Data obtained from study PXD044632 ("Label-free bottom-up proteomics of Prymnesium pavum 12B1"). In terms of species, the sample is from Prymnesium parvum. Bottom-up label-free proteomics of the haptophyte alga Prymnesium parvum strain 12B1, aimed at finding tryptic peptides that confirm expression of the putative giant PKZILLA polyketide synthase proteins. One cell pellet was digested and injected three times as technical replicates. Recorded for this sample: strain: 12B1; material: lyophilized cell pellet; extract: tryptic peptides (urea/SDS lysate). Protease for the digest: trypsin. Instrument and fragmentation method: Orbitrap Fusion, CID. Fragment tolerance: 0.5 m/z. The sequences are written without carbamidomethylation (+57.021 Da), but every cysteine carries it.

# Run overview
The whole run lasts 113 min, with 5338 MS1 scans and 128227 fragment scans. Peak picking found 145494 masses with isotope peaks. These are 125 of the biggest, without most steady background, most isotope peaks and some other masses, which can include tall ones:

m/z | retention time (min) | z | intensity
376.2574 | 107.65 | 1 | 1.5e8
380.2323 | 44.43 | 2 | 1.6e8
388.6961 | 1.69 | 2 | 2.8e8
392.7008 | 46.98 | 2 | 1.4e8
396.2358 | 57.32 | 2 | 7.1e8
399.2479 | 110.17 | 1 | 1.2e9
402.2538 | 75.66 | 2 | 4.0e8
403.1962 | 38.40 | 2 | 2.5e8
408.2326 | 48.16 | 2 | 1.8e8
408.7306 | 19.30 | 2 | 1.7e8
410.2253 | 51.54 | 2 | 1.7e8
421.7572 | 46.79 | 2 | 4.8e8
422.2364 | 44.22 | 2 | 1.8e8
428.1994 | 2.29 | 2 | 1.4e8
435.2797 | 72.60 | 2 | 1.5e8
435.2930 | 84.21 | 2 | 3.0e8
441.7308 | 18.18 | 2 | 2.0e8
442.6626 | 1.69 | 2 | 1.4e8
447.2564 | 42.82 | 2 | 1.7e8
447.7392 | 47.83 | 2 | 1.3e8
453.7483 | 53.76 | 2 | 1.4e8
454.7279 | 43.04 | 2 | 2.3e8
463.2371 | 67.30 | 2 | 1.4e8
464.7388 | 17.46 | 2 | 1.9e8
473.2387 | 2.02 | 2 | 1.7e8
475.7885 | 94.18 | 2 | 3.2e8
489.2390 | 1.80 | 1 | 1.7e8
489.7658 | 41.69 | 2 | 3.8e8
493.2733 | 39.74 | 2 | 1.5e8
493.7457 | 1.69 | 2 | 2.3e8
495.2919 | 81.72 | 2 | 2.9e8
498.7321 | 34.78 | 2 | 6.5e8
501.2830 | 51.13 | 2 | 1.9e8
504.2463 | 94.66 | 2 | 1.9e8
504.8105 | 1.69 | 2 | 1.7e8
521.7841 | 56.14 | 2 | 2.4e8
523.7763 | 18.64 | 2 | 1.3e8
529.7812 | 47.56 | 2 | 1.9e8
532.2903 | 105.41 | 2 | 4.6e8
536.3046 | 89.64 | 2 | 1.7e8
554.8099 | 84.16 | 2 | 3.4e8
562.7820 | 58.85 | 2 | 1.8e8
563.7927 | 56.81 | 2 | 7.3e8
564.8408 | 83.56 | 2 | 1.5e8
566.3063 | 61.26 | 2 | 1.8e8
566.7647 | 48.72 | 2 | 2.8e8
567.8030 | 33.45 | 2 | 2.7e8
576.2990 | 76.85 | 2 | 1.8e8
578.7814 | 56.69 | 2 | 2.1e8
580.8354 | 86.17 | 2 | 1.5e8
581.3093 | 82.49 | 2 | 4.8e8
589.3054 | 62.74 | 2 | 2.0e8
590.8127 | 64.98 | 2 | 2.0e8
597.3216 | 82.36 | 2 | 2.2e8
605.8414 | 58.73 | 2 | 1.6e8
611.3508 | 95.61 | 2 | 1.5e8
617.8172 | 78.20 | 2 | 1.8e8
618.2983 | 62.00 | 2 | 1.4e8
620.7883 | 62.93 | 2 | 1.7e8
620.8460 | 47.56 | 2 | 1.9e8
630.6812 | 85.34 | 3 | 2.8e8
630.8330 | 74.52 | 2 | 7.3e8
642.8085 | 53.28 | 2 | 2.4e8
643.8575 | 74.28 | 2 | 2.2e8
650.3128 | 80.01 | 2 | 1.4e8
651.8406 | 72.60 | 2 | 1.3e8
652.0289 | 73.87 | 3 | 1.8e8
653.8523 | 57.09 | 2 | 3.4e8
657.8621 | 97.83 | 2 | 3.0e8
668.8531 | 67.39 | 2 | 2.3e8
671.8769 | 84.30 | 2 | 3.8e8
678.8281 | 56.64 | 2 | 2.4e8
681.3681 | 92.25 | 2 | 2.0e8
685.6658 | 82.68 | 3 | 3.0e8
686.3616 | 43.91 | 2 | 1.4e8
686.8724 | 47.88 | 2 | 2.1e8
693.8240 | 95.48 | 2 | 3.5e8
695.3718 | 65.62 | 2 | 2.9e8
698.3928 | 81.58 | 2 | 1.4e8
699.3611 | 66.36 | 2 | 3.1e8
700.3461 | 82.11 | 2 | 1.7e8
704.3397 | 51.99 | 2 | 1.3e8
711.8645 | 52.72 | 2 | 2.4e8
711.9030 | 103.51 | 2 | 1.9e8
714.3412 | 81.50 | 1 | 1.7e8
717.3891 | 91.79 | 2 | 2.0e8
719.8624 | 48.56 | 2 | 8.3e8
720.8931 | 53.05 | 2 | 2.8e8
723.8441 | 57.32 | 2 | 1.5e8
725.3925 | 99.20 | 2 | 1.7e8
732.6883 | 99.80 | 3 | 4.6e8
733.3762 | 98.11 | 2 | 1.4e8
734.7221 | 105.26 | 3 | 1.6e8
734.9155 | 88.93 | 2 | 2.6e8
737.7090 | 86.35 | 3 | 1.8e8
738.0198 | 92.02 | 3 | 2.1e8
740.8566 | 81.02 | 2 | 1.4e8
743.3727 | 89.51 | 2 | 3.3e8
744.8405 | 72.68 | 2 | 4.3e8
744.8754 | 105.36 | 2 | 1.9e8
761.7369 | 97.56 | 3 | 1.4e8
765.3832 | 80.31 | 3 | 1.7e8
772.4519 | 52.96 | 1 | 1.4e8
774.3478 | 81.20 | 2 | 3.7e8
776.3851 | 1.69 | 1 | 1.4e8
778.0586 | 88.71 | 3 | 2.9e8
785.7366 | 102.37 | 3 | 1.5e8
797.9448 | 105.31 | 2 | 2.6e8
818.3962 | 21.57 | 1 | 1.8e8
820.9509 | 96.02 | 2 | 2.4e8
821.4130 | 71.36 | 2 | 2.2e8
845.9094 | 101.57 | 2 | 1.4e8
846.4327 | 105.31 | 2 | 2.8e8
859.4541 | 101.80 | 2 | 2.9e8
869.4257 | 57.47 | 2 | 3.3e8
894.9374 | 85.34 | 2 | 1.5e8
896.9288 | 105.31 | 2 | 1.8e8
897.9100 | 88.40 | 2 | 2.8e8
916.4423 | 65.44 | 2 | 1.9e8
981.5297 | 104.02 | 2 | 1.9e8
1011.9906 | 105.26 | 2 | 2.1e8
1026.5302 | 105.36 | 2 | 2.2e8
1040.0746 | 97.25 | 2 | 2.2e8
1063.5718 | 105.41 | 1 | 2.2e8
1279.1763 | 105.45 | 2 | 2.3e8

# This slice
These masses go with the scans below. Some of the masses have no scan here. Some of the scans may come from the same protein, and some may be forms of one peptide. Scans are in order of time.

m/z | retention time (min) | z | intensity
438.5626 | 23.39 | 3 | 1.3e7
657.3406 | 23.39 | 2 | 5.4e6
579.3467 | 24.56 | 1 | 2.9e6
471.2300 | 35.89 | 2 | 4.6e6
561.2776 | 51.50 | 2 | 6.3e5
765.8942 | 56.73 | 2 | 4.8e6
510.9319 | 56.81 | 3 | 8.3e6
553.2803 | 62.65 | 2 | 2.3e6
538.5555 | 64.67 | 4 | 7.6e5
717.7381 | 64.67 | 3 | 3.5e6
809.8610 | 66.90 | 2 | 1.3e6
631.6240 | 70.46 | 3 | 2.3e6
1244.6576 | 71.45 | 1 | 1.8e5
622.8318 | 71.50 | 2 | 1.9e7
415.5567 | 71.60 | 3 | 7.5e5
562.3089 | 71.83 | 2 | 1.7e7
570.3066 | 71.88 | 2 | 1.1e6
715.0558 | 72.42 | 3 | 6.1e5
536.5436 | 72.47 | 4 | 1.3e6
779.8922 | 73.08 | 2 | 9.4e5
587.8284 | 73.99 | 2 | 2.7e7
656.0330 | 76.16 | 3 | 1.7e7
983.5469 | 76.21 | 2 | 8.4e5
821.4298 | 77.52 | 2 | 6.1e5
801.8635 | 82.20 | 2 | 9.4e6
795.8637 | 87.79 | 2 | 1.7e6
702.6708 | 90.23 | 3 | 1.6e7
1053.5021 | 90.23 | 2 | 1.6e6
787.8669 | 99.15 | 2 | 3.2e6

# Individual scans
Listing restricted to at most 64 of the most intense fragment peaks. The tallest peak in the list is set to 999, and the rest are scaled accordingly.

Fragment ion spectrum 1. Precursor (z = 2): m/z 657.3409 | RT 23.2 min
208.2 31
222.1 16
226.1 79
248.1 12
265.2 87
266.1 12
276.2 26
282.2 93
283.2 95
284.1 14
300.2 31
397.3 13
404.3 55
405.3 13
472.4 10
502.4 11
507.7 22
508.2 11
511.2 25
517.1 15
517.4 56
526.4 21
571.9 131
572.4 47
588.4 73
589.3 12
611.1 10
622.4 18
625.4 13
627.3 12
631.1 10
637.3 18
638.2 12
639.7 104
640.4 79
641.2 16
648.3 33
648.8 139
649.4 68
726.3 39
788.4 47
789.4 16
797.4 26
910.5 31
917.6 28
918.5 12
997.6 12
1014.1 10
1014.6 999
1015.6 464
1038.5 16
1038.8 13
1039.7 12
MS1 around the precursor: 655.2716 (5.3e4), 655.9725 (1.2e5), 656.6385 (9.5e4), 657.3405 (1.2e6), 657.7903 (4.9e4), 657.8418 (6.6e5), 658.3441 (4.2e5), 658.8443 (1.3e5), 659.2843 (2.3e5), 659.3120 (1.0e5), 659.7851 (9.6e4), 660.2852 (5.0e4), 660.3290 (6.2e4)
What each peak is: 276.2: y(2); 404.3: y(3); 517.4: y(4); 588.4: y(5); 788.4: y(7); 917.6: y(8); 1014.6: y(9); 507.7: y(9)²⁺; 571.9: y(10)²⁺; 300.2: b(3); 526.4: b(5); 726.3: b(7); 797.4: b(8); 910.5: b(9); 282.2: b(3)-H2O; 283.2: b(3)-NH3; 648.3: parent-H2O²⁺; 405.3: y(3) iso1; 589.3: y(5) iso1; 789.4: y(7) iso1; 918.5: y(8) iso1; 1015.6: y(9) iso1
Best candidate: GNKPEEAALQTR - secure, 99%

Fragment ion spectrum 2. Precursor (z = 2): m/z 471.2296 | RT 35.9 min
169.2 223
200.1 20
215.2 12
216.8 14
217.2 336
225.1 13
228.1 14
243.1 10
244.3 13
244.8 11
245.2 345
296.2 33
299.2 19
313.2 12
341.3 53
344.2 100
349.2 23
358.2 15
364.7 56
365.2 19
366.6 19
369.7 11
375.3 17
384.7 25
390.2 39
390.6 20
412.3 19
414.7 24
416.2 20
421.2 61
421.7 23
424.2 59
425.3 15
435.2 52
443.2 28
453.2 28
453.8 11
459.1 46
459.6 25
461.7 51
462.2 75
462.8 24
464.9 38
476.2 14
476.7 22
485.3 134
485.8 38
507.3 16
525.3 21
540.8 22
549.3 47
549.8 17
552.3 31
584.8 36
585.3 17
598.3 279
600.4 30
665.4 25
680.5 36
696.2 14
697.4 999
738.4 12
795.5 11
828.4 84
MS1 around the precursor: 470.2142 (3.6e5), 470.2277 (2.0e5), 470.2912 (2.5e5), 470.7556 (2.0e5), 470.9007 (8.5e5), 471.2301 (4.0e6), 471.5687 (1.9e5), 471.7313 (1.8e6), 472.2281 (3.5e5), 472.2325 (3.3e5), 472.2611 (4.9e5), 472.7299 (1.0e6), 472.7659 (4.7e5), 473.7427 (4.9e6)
What each peak is: 435.2: y(3); 598.3: y(4); 697.4: y(5); 349.2: y(5)²⁺; 828.4: y(6); 414.7: y(6)²⁺; 245.2: b(2); 344.2: b(3); 217.2: a(2); 462.2: parent-H2O²⁺
Best candidate: IMVYCQK - secure, 99%

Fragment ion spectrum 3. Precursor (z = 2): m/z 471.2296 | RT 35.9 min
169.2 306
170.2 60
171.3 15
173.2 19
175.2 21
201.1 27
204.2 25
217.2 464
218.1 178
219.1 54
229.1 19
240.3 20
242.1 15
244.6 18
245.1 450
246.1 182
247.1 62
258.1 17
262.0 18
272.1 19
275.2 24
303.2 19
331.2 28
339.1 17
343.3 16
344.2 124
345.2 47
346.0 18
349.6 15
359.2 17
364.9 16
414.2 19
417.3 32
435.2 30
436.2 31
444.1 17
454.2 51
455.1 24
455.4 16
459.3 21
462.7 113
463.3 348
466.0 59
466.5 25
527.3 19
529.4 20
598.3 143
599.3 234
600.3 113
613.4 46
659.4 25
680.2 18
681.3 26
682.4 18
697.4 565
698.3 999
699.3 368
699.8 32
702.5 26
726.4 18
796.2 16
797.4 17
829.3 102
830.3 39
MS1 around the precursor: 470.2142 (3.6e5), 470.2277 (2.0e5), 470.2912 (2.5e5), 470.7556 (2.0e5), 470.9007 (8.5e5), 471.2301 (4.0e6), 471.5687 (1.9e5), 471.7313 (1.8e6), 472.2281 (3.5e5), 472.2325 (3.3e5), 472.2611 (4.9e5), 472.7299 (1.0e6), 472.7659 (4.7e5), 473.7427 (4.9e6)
The same precursor as scan 2 and at about the same time. Shared peaks include that scan's b(2), b(3), y(3), y(4) and y(5).
What each peak is: 275.2: y(2); 435.2: y(3); 598.3: y(4); 697.4: y(5); 245.1: b(2); 344.2: b(3); 417.3: y(3)-H2O; 217.2: a(2)
Best candidate: IMVYCQK - probable, 95%

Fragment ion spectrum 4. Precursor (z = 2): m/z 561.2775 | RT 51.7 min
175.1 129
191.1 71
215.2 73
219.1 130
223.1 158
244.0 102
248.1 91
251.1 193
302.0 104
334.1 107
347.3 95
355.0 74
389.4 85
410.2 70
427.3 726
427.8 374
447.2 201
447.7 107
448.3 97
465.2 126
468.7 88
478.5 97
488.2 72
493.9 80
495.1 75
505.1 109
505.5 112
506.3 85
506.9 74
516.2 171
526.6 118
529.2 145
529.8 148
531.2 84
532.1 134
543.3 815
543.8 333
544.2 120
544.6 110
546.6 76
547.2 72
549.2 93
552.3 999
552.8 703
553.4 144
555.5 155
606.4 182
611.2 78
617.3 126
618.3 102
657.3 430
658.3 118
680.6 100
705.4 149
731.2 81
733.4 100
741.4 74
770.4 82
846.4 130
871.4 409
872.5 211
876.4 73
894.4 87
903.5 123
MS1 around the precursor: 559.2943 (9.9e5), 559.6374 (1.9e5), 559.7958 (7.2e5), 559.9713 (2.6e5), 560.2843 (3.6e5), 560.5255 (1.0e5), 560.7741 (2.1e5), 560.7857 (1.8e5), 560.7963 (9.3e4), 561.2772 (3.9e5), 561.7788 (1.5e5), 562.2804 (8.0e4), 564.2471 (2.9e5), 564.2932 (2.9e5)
What each peak is: 248.1: y(2); 347.3: y(3); 657.3: y(5); 770.4: y(6); 871.4: y(7); 251.1: b(2); 465.2: b(4); 334.1: b(3)-H2O; 447.2: b(4)-H2O; 223.1: a(2); 552.3: parent-H2O²⁺; 658.3: y(5) iso1; 872.5: y(7) iso1
Best candidate: YSTIYM(+15.99)VTK - secure, 99%

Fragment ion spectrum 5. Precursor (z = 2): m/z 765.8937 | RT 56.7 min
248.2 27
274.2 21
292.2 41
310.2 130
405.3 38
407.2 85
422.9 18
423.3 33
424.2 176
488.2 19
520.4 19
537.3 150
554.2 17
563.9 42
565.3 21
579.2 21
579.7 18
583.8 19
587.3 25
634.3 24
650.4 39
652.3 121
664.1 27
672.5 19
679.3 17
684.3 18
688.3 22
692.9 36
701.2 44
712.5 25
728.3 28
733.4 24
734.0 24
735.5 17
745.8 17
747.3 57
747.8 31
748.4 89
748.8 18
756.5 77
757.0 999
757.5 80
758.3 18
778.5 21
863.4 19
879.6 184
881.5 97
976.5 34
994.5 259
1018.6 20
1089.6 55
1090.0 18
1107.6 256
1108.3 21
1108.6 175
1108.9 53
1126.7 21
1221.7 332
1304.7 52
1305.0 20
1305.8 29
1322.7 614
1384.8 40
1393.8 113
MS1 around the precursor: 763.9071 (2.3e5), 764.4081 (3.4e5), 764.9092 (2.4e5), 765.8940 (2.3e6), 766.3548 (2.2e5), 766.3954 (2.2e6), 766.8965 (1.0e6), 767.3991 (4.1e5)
What each peak is: 424.2: y(3); 650.4: y(5); 778.5: y(6); 879.6: y(7); 1108.6: y(9); 1221.7: y(10); 1322.7: y(11); 1393.8: y(12); 423.3: b(4); 652.3: b(6); 881.5: b(8); 1107.6: b(10); 1384.8: b(12); 692.9: b(12)²⁺; 407.2: y(3)-NH3; 1304.7: y(11)-H2O; 405.3: b(4)-H2O; 634.3: b(6)-H2O; 863.4: b(8)-H2O; 1089.6: b(10)-H2O; 310.2: y(2) or b(3); 537.3: b(5) or y(4); 994.5: b(9) or y(8); 757.0: parent-H2O²⁺
Best candidate: HATLNDTQIINYK - secure, 99%

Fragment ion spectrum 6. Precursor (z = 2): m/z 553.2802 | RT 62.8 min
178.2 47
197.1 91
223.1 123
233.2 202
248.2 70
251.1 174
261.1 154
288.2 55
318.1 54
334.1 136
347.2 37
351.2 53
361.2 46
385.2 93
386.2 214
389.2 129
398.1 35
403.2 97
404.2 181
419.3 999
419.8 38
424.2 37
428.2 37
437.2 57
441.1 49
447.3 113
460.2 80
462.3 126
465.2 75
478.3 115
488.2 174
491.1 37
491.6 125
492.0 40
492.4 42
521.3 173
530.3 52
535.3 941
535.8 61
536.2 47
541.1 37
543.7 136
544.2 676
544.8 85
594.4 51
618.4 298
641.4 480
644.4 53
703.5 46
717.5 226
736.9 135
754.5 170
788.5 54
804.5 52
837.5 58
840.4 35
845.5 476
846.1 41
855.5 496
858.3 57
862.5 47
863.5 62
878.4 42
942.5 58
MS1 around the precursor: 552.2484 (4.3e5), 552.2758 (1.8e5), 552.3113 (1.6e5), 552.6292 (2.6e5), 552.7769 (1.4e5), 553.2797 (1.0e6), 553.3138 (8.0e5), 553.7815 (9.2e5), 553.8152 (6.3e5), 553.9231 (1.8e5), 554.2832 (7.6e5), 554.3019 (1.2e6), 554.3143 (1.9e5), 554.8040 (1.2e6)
Against scan 4, the neutral mass is about 15.99 Da lighter. Recurring here: that scan's b(2), b(4), y(2) and y(3). Shifted by that mass: that scan's y(5) to 641.4, y(6) to 754.5, y(7) to 855.5.
What each peak is: 248.2: y(2); 347.2: y(3); 478.3: y(4); 641.4: y(5); 754.5: y(6); 855.5: y(7); 942.5: y(8); 251.1: b(2); 465.2: b(4); 858.3: b(7); 460.2: y(4)-H2O; 837.5: y(7)-H2O; 419.3: y(7)-H2O²⁺; 233.2: b(2)-H2O; 334.1: b(3)-H2O; 447.3: b(4)-H2O; 840.4: b(7)-H2O; 223.1: a(2); 544.2: parent-H2O²⁺
Best candidate: YSTIYMVTK - secure, 99%

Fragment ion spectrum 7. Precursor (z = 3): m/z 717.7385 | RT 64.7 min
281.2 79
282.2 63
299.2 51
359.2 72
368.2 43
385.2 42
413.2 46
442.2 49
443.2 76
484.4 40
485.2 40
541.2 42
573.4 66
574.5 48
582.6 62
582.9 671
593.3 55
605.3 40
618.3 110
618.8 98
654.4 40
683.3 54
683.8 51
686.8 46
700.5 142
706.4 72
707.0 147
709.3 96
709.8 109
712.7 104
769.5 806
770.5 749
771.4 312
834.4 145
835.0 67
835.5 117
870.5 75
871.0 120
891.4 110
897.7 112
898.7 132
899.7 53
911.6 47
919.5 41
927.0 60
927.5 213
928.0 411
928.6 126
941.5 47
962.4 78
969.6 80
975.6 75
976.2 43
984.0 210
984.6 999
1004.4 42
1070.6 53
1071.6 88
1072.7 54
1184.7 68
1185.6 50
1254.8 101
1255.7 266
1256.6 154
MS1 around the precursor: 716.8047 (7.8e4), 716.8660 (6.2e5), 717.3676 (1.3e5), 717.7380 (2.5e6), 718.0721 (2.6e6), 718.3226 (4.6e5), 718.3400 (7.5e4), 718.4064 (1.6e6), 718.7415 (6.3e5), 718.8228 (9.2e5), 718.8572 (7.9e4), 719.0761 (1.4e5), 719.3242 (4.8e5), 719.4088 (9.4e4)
What each peak is: 573.4: y(5); 769.5: y(7); 897.7: y(8); 834.4: y(15)²⁺; 927.0: y(17)²⁺; 984.0: y(18)²⁺; 299.2: b(3); 413.2: b(4); 484.4: b(5); 941.5: b(9); 1070.6: b(10); 1254.8: b(12); 281.2: b(3)-H2O; 618.8: b(12)-H2O²⁺ or y(17)³⁺
Best candidate: GKLNAQESIELAKPVIQQGK - secure, 99%

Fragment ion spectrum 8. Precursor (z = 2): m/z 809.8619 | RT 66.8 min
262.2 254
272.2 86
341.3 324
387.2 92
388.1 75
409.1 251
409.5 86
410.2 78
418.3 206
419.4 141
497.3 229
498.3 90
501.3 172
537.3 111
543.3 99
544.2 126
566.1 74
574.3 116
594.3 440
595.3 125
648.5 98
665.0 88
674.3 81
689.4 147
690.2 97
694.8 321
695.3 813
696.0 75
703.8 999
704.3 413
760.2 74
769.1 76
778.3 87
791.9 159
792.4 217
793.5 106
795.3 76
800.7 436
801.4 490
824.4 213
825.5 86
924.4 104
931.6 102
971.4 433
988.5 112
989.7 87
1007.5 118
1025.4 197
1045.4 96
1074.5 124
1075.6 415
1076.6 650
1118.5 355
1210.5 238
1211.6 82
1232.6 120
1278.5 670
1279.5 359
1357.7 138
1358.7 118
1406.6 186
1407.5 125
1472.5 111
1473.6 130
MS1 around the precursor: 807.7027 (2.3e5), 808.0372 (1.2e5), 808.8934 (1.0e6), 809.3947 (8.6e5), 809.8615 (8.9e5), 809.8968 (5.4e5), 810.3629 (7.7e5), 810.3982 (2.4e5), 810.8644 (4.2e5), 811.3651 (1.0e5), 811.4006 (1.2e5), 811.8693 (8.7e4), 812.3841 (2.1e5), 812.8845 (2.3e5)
What each peak is: 262.2: y(2); 409.1: y(3); 537.3: y(4); 594.3: y(5); 695.3: y(6); 824.4: y(7); 971.4: y(8); 1118.5: y(9); 1278.5: y(10); 1406.6: y(11); 703.8: y(11)²⁺; 760.2: y(12)²⁺; 341.3: b(3); 501.3: b(4); 648.5: b(5); 795.3: b(6); 924.4: b(7); 1025.4: b(8); 1210.5: b(10); 1357.7: b(11); 1472.5: b(12); 778.3: b(6)-NH3; 1007.5: b(8)-H2O; 801.4: parent-H2O²⁺; 595.3: y(5) iso1; 825.5: y(7) iso1; 1211.6: b(10) iso1; 1279.5: y(10) iso1; 1358.7: b(11) iso1; 1407.5: y(11) iso1
Best candidate: VIQCFM(+15.99)ETGQFDK - secure, 99%

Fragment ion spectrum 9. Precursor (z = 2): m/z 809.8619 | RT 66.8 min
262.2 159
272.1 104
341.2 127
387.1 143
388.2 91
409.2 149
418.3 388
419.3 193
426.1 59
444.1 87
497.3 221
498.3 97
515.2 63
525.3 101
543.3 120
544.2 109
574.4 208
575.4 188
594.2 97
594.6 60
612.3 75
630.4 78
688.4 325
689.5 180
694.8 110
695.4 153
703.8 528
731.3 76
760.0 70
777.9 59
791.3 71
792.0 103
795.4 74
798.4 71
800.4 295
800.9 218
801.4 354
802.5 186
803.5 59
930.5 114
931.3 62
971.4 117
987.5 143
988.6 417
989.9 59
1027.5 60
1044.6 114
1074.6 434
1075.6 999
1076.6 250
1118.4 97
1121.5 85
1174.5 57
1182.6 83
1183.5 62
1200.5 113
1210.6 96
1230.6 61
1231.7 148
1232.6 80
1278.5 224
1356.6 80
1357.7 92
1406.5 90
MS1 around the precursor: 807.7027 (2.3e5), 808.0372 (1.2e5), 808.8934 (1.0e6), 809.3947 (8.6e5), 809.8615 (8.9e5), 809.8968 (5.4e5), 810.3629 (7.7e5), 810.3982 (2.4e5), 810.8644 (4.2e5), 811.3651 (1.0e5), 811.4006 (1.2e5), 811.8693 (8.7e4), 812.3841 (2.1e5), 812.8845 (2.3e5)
The same precursor as scan 8 and at about the same time. Shared peaks include that scan's y(3), y(5), y(6), y(8), y(9), y(10), y(11) and y(11)²⁺.
What each peak is: 262.2: y(2); 409.2: y(3); 594.2: y(5); 695.4: y(6); 971.4: y(8); 1118.4: y(9); 1278.5: y(10); 1406.5: y(11); 703.8: y(11)²⁺; 341.2: b(3); 795.4: b(6); 1210.6: b(10); 1357.7: b(11); 694.8: y(11)-H2O²⁺; 630.4: b(5)-H2O; 1182.6: a(10); 800.9: parent-H2O²⁺
Best candidate: VIQCFM(+15.99)ETGQFDK - secure, 99%

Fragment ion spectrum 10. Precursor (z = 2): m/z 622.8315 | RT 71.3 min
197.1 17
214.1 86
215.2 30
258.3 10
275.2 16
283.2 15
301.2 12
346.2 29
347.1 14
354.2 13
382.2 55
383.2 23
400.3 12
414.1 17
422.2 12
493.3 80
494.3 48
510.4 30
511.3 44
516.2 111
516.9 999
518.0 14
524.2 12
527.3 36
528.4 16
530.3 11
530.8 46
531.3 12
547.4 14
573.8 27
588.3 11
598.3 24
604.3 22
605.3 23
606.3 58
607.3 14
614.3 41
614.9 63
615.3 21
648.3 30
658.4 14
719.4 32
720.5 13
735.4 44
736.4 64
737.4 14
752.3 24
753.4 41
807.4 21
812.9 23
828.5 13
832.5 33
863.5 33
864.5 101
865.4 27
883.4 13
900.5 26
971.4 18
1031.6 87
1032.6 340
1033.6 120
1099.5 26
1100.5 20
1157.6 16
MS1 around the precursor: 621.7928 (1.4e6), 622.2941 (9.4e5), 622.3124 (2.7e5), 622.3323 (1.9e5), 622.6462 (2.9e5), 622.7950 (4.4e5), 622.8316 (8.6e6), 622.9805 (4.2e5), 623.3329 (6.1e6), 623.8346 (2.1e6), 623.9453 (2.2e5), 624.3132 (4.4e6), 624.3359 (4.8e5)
What each peak is: 275.2: y(2); 346.2: y(3); 493.3: y(4); 863.5: y(8); 1031.6: y(10); 516.2: y(10)²⁺; 214.1: b(2); 382.2: b(4); 510.4: b(6); 752.3: b(8); 604.3: y(5)-H2O; 606.3: b(7)-NH3; 607.3: b(7)-NH3 iso1
Best candidate: VNPAGALEFAQK - secure, 99%

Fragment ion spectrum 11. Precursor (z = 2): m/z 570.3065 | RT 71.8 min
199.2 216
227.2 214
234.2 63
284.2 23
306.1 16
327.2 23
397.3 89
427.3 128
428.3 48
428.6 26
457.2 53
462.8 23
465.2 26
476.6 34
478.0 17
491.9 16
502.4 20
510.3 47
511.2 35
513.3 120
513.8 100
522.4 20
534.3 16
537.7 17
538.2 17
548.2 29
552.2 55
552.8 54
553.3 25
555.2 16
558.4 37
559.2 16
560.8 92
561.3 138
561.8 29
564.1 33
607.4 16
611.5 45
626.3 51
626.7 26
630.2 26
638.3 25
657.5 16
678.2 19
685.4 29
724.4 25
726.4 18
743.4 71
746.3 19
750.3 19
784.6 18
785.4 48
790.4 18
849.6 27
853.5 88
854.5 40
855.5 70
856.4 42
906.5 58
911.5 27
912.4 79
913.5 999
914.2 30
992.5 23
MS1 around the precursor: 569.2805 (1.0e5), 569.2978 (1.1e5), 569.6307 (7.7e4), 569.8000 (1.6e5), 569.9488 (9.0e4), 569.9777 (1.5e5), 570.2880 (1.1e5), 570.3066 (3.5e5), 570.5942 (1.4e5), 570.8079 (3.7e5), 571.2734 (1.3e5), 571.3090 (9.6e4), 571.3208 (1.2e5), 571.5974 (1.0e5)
What each peak is: 234.2: y(2); 397.3: y(3); 510.3: y(4); 785.4: y(6); 913.5: y(8); 513.8: y(9)²⁺; 227.2: b(2); 284.2: b(3); 630.2: b(6); 743.4: b(7); 906.5: b(8); 199.2: a(2); 327.2: a(4); 561.3: parent-H2O²⁺
Best candidate: IIGAM(+15.99)QLYSK - secure, 99%

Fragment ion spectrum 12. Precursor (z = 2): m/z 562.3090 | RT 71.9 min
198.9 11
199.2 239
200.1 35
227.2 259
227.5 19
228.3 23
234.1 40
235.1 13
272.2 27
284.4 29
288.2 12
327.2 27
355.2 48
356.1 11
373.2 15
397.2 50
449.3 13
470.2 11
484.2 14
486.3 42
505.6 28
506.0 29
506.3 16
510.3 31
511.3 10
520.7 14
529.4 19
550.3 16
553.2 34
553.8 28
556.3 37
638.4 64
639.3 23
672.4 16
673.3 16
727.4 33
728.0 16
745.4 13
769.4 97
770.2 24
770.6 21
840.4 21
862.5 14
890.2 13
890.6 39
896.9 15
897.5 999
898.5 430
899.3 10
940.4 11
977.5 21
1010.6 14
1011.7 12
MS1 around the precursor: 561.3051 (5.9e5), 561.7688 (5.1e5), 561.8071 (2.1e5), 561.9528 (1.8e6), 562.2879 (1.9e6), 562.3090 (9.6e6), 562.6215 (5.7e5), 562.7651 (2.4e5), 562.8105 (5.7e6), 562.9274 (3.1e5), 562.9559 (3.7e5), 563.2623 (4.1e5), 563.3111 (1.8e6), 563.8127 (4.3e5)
Compared with scan 11, this peptide measures about 16.00 Da lighter. Shared peaks include that scan's b(2), b(3), y(2), y(3) and y(4). Moved by the same mass, divided by the ion's charge: that scan's b(7) to 727.4, b(8) to 890.6, y(6) to 769.4, y(8) to 897.5, y(9)²⁺ to 506.0.
What each peak is: 234.1: y(2); 397.2: y(3); 510.3: y(4); 638.4: y(5); 769.4: y(6); 840.4: y(7); 897.5: y(8); 506.0: y(9)²⁺; 227.2: b(2); 284.4: b(3); 355.2: b(4); 486.3: b(5); 727.4: b(7); 890.6: b(8); 977.5: b(9); 199.2: a(2); 327.2: a(4); 553.2: parent-H2O²⁺; 356.1: b(4) iso1; 511.3: y(4) iso1; 639.3: y(5) iso1; 770.2: y(6) iso1; 898.5: y(8) iso1
Best candidate: IIGAMQLYSK - secure, 99%

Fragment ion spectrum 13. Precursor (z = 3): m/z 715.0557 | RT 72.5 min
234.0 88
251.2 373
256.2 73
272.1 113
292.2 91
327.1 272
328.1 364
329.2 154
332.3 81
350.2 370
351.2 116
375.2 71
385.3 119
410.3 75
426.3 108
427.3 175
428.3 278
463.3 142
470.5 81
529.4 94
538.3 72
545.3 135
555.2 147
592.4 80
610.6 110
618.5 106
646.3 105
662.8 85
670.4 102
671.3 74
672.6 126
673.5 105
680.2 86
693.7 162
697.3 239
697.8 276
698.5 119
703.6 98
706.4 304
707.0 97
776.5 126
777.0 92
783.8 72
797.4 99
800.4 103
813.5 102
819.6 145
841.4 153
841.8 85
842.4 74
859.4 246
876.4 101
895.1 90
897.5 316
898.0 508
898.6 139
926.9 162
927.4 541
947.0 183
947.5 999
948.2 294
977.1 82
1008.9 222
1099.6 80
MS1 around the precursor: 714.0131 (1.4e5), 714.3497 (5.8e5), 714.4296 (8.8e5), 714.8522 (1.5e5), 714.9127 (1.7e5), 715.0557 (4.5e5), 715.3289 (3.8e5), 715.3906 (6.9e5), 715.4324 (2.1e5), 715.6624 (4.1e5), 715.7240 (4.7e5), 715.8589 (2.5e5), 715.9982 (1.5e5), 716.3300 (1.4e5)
What each peak is: 545.3: y(5); 927.4: y(9); 662.8: y(13)²⁺; 776.5: y(15)²⁺; 841.4: y(16)²⁺; 947.0: y(18)²⁺; 251.2: b(2); 350.2: b(3); 463.3: b(4); 592.4: b(5); 819.6: b(7); 800.4: b(15)²⁺; 897.5: y(17)²⁺ or b(17)²⁺
Best candidate: LHVIEVQPGSRPEGVPPFGK - probable, 90%

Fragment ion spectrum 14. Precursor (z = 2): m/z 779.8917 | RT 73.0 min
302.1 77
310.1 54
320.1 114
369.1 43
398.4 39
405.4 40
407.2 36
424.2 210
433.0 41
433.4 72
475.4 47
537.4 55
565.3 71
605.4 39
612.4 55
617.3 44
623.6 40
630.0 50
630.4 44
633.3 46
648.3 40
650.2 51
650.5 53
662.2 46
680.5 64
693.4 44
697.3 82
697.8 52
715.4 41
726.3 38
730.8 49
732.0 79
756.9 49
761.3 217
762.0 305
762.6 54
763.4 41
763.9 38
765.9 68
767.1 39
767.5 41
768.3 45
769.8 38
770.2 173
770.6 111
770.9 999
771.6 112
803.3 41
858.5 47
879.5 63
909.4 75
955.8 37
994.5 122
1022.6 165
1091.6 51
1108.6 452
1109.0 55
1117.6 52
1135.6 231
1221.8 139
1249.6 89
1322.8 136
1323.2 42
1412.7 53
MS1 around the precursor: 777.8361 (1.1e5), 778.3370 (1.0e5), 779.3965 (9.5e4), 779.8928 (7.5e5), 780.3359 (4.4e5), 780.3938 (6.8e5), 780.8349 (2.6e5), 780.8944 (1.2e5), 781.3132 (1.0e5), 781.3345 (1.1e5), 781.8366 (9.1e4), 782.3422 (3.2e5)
Relative to scan 5, this peptide measures about 28.00 Da heavier. The peaks in common include that scan's y(3), y(5), y(7), y(9), y(10) and y(11). Shifted by that mass: that scan's b(8) to 909.4, b(10) to 1135.6, b(12) to 1412.7.
What each peak is: 424.2: y(3); 650.5: y(5); 879.5: y(7); 994.5: y(8); 1108.6: y(9); 1221.8: y(10); 1322.8: y(11); 697.3: y(12)²⁺; 565.3: b(5); 909.4: b(8); 1022.6: b(9); 1135.6: b(10); 1249.6: b(11); 1412.7: b(12); 407.2: y(3)-NH3; 633.3: y(5)-NH3; 1091.6: y(9)-NH3; 320.1: b(3)-H2O; 433.4: b(4)-H2O; 1117.6: b(10)-H2O; 770.9: parent-H2O²⁺
Best candidate: (+27.99)-HATLNDTQIINYK - probable, 85%

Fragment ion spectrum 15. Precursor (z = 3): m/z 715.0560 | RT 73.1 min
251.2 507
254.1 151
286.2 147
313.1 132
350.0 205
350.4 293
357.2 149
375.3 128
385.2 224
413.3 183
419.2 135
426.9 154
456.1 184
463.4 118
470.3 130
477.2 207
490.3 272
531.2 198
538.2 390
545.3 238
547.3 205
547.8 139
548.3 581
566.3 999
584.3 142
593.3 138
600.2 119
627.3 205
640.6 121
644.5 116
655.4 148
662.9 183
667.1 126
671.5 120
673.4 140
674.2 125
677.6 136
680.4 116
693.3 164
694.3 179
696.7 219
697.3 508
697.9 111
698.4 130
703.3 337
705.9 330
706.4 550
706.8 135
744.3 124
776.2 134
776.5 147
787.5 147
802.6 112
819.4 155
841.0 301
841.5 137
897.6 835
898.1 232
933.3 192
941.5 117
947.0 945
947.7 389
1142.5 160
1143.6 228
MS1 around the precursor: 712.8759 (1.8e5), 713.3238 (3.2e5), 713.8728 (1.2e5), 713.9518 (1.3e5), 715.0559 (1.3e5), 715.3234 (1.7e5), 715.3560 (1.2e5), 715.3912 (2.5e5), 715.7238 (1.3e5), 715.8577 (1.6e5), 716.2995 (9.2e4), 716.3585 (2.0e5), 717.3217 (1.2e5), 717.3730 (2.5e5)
Same precursor as scan 13. The peaks in common include that scan's b(3), b(4), b(7), y(5), y(13)²⁺, y(15)²⁺, y(16)²⁺ and y(18)²⁺.
What each peak is: 545.3: y(5); 644.5: y(6); 662.9: y(13)²⁺; 776.5: y(15)²⁺; 841.0: y(16)²⁺; 947.0: y(18)²⁺; 677.6: y(19)³⁺; 251.2: b(2); 350.4: b(3); 463.4: b(4); 819.4: b(7); 531.2: b(10)²⁺; 566.3: b(16)³⁺; 673.4: b(6)-H2O
Best candidate: LHVIEVQPGSRPEGVPPFGK - probable, 90%

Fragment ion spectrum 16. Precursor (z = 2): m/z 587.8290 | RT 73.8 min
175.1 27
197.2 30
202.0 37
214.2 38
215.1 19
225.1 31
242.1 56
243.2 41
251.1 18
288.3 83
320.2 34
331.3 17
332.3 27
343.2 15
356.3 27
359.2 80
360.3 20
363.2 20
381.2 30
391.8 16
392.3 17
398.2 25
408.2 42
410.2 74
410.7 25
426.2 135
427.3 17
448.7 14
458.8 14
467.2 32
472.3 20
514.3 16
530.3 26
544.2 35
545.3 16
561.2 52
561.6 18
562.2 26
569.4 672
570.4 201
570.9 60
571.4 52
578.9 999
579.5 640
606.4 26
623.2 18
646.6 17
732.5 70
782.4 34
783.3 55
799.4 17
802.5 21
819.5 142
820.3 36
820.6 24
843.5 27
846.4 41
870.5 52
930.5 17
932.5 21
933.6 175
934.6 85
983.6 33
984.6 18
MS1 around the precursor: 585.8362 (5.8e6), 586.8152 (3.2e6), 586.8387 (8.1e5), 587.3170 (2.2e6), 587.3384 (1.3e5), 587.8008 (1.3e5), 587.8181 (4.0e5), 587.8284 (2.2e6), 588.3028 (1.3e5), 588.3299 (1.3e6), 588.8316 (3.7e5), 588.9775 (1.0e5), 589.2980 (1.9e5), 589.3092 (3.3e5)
What each peak is: 175.1: y(1); 288.3: y(2); 359.2: y(3); 472.3: y(4); 569.4: y(5); 732.5: y(6); 846.4: y(7); 933.6: y(8); 242.1: b(2); 606.4: b(5); 225.1: b(2)-NH3; 426.2: b(4)-NH3; 870.5: b(8)-NH3; 983.6: b(9)-NH3; 214.2: a(2); 578.9: parent-H2O²⁺; 360.3: y(3) iso1; 427.3: b(4)-NH3 iso1; 570.4: y(5) iso1; 934.6: y(8) iso1; 984.6: b(9)-NH3 iso1
Best candidate: QLSNYPLALR - secure, 98%

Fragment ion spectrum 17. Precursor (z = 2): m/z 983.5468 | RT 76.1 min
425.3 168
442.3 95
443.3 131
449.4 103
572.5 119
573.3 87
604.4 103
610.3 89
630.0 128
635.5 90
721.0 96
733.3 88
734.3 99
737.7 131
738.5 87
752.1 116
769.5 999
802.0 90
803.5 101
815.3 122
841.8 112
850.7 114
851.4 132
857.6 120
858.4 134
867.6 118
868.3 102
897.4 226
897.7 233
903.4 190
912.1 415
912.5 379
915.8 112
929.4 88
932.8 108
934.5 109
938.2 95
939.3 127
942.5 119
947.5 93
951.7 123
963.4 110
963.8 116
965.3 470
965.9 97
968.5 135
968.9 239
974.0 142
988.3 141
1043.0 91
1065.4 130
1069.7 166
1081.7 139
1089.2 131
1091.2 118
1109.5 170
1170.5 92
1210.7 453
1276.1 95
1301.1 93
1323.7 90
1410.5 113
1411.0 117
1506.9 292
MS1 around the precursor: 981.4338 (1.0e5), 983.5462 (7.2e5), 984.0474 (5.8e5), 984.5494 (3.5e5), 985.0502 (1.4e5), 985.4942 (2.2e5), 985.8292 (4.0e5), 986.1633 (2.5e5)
Against scan 7, the neutral mass is about 185.11 Da lighter. The peaks in common include scan 7's y(7) and y(8). Shifted by that mass: scan 7's b(12) to 1069.7 (b(10) here).
What each peak is: 769.5: y(7); 897.7: y(8); 968.5: y(9); 1081.7: y(10); 1210.7: y(11); 1323.7: y(12); 1411.0: y(13); 1069.7: b(10); 1506.9: b(14); 442.3: y(4)-H2O; 443.3: y(4)-NH3; 738.5: b(7)-H2O
Best candidate: LNAQESIELAKPVIQQGK - secure, 99%

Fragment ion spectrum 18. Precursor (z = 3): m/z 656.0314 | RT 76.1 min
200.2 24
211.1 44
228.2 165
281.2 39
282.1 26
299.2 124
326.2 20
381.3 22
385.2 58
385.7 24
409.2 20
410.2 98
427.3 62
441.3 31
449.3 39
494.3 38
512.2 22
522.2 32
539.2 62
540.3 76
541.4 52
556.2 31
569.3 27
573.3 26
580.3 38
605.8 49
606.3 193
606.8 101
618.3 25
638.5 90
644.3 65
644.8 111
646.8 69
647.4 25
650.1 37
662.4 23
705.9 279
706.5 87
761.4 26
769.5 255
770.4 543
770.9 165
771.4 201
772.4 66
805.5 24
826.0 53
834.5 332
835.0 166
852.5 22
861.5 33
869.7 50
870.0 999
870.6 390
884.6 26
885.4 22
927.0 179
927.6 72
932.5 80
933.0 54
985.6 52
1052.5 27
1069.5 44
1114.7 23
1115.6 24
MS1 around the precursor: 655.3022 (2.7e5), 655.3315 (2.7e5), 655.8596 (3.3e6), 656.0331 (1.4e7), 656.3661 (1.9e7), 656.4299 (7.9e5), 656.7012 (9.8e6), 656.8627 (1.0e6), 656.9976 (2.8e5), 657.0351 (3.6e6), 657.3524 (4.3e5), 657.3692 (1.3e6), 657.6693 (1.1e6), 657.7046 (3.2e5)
Against scan 7, the neutral mass is about 185.12 Da lighter. Shared peaks include that scan's y(5), y(7), y(15)²⁺ and y(17)²⁺. Shifted by that mass: that scan's b(4) to 228.2 (b(2) here), b(5) to 299.2 (b(3) here), b(12) to 1069.5 (b(10) here).
What each peak is: 573.3: y(5); 769.5: y(7); 606.3: y(11)²⁺; 662.4: y(12)²⁺; 705.9: y(13)²⁺; 770.4: y(14)²⁺; 834.5: y(15)²⁺; 870.0: y(16)²⁺; 927.0: y(17)²⁺; 228.2: b(2); 299.2: b(3); 427.3: b(4); 556.2: b(5); 1069.5: b(10); 211.1: b(2)-NH3; 281.2: b(3)-H2O; 410.2: b(4)-NH3; 539.2: b(5)-NH3; 200.2: a(2)
Best candidate: LNAQESIELAKPVIQQGK - secure, 99%

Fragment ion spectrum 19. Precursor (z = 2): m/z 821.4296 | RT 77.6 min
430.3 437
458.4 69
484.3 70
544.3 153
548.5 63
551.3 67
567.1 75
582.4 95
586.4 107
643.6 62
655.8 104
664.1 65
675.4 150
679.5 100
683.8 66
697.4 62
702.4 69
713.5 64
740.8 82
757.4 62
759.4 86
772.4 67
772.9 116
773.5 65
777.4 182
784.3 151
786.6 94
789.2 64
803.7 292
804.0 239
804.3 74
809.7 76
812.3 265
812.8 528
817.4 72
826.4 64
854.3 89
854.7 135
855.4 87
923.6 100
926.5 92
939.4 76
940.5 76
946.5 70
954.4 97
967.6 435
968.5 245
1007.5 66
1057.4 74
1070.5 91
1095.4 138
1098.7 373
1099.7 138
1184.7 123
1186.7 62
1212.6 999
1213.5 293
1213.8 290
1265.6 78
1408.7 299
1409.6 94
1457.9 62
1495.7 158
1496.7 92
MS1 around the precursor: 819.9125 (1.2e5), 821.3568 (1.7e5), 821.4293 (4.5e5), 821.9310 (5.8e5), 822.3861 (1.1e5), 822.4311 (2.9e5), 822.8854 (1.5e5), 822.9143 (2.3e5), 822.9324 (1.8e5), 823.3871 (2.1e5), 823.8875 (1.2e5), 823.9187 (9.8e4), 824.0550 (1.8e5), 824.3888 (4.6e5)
What each peak is: 430.3: y(4); 544.3: y(5); 675.4: y(6); 946.5: y(9); 1457.9: y(14); 854.3: b(8); 967.6: b(9); 484.3: b(9)²⁺; 1098.7: b(10); 1212.6: b(11); 1408.7: b(13); 1495.7: b(14); 679.5: b(6)-NH3; 826.4: a(8); 812.8: parent-H2O²⁺; 968.5: b(9) iso1; 1099.7: b(10) iso1; 1213.5: b(11) iso1; 1409.6: b(13) iso1; 1496.7: b(14) iso1
Best candidate: (+27.99)-RPITAESAIMNPVSK - favoured, 75%

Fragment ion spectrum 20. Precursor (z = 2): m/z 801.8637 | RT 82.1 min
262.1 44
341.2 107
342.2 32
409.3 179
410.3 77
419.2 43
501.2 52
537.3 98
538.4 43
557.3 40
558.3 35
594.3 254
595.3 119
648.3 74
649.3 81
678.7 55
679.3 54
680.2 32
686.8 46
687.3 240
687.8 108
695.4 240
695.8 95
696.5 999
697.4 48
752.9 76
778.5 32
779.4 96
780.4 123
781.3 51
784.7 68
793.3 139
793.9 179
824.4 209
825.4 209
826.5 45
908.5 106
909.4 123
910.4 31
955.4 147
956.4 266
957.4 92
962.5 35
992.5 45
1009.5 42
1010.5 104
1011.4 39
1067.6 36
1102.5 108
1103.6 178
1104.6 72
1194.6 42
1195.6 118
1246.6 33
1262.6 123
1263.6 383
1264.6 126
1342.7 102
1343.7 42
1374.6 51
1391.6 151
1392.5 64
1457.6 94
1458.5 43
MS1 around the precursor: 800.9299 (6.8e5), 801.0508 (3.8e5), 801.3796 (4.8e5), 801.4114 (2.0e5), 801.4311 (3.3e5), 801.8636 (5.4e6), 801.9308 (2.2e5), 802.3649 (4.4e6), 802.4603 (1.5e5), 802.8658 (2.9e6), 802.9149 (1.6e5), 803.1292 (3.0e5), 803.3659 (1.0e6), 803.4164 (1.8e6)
Against scan 8, the neutral mass is about 16.00 Da lighter. Shared peaks include scan 8's b(4), b(5), y(2), y(3), y(4), y(5), y(6) and y(7). Moved by the same mass: that scan's b(6) to 779.4, b(7) to 908.5, b(8) to 1009.5, b(10) to 1194.6, y(8) to 955.4.
What each peak is: 262.1: y(2); 409.3: y(3); 537.3: y(4); 594.3: y(5); 695.4: y(6); 824.4: y(7); 955.4: y(8); 1102.5: y(9); 1262.6: y(10); 695.8: y(11)²⁺; 341.2: b(3); 501.2: b(4); 648.3: b(5); 779.4: b(6); 908.5: b(7); 1009.5: b(8); 1194.6: b(10); 686.8: y(11)-H2O²⁺; 992.5: b(8)-NH3; 538.4: y(4) iso1; 595.3: y(5) iso1
Best candidate: VIQCFMETGQFDK - secure, 99%

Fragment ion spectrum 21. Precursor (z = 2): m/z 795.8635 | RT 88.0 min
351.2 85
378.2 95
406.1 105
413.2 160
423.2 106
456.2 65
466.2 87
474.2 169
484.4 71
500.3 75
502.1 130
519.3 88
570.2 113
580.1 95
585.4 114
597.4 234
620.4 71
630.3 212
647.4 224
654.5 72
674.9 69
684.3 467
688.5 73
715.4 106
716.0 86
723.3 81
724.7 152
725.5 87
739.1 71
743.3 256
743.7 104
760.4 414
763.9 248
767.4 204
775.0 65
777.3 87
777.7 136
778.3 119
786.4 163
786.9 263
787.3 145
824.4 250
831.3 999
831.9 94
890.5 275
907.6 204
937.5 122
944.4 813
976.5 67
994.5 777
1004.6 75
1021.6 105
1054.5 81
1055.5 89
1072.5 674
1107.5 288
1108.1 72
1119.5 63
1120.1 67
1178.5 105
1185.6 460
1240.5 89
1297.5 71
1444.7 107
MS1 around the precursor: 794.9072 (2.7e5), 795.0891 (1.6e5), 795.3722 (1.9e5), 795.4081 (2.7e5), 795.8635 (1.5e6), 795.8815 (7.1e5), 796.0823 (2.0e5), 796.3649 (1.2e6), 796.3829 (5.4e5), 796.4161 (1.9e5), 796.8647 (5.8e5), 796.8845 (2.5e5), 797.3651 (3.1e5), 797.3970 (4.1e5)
What each peak is: 423.2: y(3); 570.2: y(4); 684.3: y(5); 831.3: y(6); 944.4: y(7); 1072.5: y(8); 1185.6: y(9); 674.9: y(10)²⁺; 519.3: b(5); 647.4: b(6); 907.6: b(8); 1021.6: b(9); 1297.5: b(11); 1054.5: y(8)-H2O; 630.3: b(6)-NH3; 743.3: b(7)-NH3; 890.5: b(8)-NH3; 1004.6: b(9)-NH3; 378.2: a(4); 406.1: b(4) or y(3)-NH3; 760.4: b(7) or y(12)²⁺; 1444.7: b(12) or y(11)-H2O; 786.9: parent-H2O²⁺
Best candidate: AGNYLQIFNM(+15.99)EM(+15.99)K - secure, 99%

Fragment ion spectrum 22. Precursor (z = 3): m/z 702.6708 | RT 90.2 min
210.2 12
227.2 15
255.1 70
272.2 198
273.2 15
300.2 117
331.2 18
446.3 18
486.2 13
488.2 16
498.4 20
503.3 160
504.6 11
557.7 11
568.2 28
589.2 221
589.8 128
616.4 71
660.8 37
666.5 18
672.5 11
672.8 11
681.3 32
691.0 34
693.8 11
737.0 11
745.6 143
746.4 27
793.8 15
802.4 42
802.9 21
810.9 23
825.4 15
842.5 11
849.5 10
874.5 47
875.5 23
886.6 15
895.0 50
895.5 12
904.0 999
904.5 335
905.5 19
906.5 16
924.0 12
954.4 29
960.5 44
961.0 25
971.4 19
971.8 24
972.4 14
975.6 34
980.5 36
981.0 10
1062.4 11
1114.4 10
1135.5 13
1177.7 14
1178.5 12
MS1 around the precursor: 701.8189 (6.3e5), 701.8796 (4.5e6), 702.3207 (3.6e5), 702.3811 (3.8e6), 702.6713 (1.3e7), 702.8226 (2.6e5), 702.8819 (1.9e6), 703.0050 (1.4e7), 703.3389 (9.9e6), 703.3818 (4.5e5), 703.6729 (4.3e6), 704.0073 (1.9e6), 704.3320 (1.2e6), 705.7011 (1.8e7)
What each peak is: 503.3: y(5); 616.4: y(6); 745.6: y(7); 874.5: y(8); 975.6: y(9); 568.2: y(10)²⁺; 810.9: y(14)²⁺; 904.0: y(16)²⁺; 960.5: y(17)²⁺; 300.2: b(2); 681.3: b(11)²⁺; 980.5: b(17)²⁺; 895.0: y(16)-H2O²⁺; 272.2: a(2); 746.4: y(7) iso1
Best candidate: WIGEDKLECTEELGDAIK - secure, 99%

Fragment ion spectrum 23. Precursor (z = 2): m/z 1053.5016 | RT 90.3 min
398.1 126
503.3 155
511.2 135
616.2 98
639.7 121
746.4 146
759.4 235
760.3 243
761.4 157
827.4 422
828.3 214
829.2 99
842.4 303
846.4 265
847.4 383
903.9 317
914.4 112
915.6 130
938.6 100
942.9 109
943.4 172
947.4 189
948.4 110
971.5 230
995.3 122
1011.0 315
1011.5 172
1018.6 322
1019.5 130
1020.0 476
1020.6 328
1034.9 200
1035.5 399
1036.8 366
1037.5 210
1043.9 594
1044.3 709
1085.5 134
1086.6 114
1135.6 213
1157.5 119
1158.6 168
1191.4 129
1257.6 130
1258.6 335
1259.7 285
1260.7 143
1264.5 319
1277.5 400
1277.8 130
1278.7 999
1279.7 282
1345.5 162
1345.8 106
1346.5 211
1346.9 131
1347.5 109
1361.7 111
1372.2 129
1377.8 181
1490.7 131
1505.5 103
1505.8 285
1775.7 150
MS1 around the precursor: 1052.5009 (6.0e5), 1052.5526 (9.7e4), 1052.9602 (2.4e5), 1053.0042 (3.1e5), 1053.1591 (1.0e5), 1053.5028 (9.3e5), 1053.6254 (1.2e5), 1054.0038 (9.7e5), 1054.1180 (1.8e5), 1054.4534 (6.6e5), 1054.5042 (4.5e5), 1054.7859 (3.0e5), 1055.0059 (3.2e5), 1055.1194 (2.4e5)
The same neutral mass as scan 22, in a different charge state and at about the same time. The peaks in common include that scan's y(5), y(6) and y(16)²⁺.
What each peak is: 503.3: y(5); 616.2: y(6); 1135.6: y(10); 1264.5: y(11); 1377.8: y(12); 1505.8: y(13); 903.9: y(16)²⁺; 842.4: b(7); 971.5: b(8); 1361.7: b(11); 1490.7: b(12); 1775.7: b(15); 943.4: a(8); 1044.3: parent-H2O²⁺
Best candidate: WIGEDKLECTEELGDAIK - probable, 95%

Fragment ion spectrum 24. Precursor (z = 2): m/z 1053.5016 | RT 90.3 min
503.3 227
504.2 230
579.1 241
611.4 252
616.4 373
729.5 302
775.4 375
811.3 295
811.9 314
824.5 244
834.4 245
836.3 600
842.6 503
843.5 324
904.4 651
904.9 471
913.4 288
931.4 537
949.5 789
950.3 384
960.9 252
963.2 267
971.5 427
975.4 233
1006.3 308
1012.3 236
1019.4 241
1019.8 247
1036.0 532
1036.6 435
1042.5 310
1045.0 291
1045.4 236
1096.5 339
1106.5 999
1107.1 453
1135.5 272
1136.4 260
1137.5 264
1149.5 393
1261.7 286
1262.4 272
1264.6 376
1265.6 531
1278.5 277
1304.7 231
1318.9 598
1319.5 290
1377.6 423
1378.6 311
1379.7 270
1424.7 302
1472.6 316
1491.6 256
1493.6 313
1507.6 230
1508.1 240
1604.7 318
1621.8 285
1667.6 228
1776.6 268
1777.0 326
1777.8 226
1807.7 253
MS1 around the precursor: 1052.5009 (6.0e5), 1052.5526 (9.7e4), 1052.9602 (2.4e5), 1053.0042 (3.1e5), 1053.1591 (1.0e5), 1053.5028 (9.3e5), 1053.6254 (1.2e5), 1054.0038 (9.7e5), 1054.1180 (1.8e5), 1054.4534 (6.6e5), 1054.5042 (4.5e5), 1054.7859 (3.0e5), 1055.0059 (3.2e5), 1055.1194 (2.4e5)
Same precursor as scan 23 and at about the same time. Shared peaks include scan 23's b(7), b(8), y(5), y(6), y(10), y(11) and y(12).
What each peak is: 503.3: y(5); 616.4: y(6); 975.4: y(9); 1135.5: y(10); 1264.6: y(11); 1377.6: y(12); 904.4: y(16)²⁺; 960.9: y(17)²⁺; 729.5: b(6); 842.6: b(7); 971.5: b(8); 824.5: b(7)-H2O; 843.5: b(7) iso1; 1378.6: y(12) iso1
Best candidate: WIGEDKLECTEELGDAIK - secure, 99%

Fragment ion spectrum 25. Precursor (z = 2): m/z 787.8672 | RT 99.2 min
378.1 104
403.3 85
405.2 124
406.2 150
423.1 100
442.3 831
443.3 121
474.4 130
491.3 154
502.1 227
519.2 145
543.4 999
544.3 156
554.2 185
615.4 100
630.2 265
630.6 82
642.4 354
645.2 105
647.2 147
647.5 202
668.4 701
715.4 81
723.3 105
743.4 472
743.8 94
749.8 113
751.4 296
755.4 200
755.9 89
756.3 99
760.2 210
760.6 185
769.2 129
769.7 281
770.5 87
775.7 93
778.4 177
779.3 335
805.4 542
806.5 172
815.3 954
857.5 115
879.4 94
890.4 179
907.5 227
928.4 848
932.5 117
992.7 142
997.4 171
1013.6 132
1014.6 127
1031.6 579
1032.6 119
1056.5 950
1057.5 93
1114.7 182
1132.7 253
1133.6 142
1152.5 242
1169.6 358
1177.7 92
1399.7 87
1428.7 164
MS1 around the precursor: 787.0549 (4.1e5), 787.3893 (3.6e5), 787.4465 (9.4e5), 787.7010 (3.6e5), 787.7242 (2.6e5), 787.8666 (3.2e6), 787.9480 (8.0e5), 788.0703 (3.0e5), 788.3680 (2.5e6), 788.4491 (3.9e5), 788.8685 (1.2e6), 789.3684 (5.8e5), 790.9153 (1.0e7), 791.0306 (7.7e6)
Relative to scan 21, this peptide measures about 15.99 Da lighter. Shared peaks include that scan's b(5), b(6), b(8) and y(3). Shifted by that mass: that scan's y(4) to 554.2, y(5) to 668.4, y(6) to 815.3, y(7) to 928.4, y(8) to 1056.5.
What each peak is: 423.1: y(3); 554.2: y(4); 668.4: y(5); 815.3: y(6); 928.4: y(7); 1056.5: y(8); 1169.6: y(9); 406.2: b(4); 519.2: b(5); 647.5: b(6); 760.2: b(7); 907.5: b(8); 1152.5: b(10); 1428.7: b(12); 405.2: y(3)-H2O; 502.1: b(5)-NH3; 630.2: b(6)-NH3; 890.4: b(8)-NH3; 378.1: a(4); 491.3: a(5); 743.4: b(7)-NH3 or y(12)-H2O²⁺; 779.3: parent-H2O²⁺; 1057.5: y(8) iso1
Best candidate: AGNYLQIFNMEM(+15.99)K - probable, 90%; or AGNYLQIFNM(+15.99)EMK - outside chance, 10%

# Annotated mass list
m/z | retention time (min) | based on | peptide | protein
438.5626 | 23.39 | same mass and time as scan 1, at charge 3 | GNKPEEAALQTR | Clathrin heavy chain linker core motif domain-containing protein (A0AB34J3M4)
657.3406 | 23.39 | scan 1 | GNKPEEAALQTR | Clathrin heavy chain linker core motif domain-containing protein (A0AB34J3M4)
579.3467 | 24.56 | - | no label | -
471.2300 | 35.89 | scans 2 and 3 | IMVYCQK | Clathrin heavy chain linker core motif domain-containing protein (A0AB34J3M4)
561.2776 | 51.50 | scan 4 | YSTIYM(+15.99)VTK | Clathrin heavy chain linker core motif domain-containing protein (A0AB34J3M4)
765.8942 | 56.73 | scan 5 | HATLNDTQIINYK | Clathrin heavy chain linker core motif domain-containing protein (A0AB34J3M4)
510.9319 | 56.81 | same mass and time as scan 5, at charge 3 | HATLNDTQIINYK | Clathrin heavy chain linker core motif domain-containing protein (A0AB34J3M4)
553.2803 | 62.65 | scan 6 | YSTIYMVTK | Clathrin heavy chain linker core motif domain-containing protein (A0AB34J3M4)
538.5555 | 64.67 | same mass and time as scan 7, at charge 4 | GKLNAQESIELAKPVIQQGK | Clathrin heavy chain linker core motif domain-containing protein (A0AB34J3M4)
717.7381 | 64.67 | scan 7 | GKLNAQESIELAKPVIQQGK | Clathrin heavy chain linker core motif domain-containing protein (A0AB34J3M4)
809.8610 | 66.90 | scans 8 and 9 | VIQCFM(+15.99)ETGQFDK | Clathrin heavy chain linker core motif domain-containing protein (A0AB34J3M4)
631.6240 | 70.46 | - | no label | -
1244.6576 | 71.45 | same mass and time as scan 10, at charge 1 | VNPAGALEFAQK | Clathrin heavy chain linker core motif domain-containing protein (A0AB34J3M4)
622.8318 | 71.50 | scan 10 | VNPAGALEFAQK | Clathrin heavy chain linker core motif domain-containing protein (A0AB34J3M4)
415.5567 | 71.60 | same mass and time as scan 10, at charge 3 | VNPAGALEFAQK | Clathrin heavy chain linker core motif domain-containing protein (A0AB34J3M4)
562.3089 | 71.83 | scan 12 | IIGAMQLYSK | Clathrin heavy chain linker core motif domain-containing protein (A0AB34J3M4)
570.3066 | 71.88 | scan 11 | IIGAM(+15.99)QLYSK | Clathrin heavy chain linker core motif domain-containing protein (A0AB34J3M4)
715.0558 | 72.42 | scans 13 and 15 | LHVIEVQPGSRPEGVPPFGK | Clathrin heavy chain linker core motif domain-containing protein (A0AB34J3M4)
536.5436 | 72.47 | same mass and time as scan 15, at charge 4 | LHVIEVQPGSRPEGVPPFGK | Clathrin heavy chain linker core motif domain-containing protein (A0AB34J3M4)
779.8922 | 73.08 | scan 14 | (+27.99)-HATLNDTQIINYK | Clathrin heavy chain linker core motif domain-containing protein (A0AB34J3M4)
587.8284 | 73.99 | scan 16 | QLSNYPLALR | Clathrin heavy chain linker core motif domain-containing protein (A0AB34J3M4)
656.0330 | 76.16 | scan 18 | LNAQESIELAKPVIQQGK | Clathrin heavy chain linker core motif domain-containing protein (A0AB34J3M4)
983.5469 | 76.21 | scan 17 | LNAQESIELAKPVIQQGK | Clathrin heavy chain linker core motif domain-containing protein (A0AB34J3M4)
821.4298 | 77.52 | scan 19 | (+27.99)-RPITAESAIMNPVSK (uncertain) | Clathrin heavy chain linker core motif domain-containing protein (A0AB34J3M4), if the peptide is right
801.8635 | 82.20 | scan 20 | VIQCFMETGQFDK | Clathrin heavy chain linker core motif domain-containing protein (A0AB34J3M4)
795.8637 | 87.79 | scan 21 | AGNYLQIFNM(+15.99)EM(+15.99)K | Clathrin heavy chain linker core motif domain-containing protein (A0AB34J3M4)
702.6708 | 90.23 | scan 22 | WIGEDKLECTEELGDAIK | Clathrin heavy chain linker core motif domain-containing protein (A0AB34J3M4)
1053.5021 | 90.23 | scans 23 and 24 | WIGEDKLECTEELGDAIK | Clathrin heavy chain linker core motif domain-containing protein (A0AB34J3M4)
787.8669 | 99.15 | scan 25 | AGNYLQIFNMEM(+15.99)K (site uncertain) | Clathrin heavy chain linker core motif domain-containing protein (A0AB34J3M4)

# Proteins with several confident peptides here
- Scans 1, 2, 3, 4, 5, 6, 7, 8, 9, 10, 11, 12, 13, 14, 15, 16, 17, 18, 20, 21, 22, 23, 24 and 25: 13 peptides of Clathrin heavy chain linker core motif domain-containing protein (AB1Y20_005213, A0AB34J3M4). These scans cover residues 86-98, 147-159, 181-190, 232-251, 276-284, 347-356, 431-450, 457-474, 494-513, 530-541 and 578-589 of its 603 residues. Scan 19 may belong here too.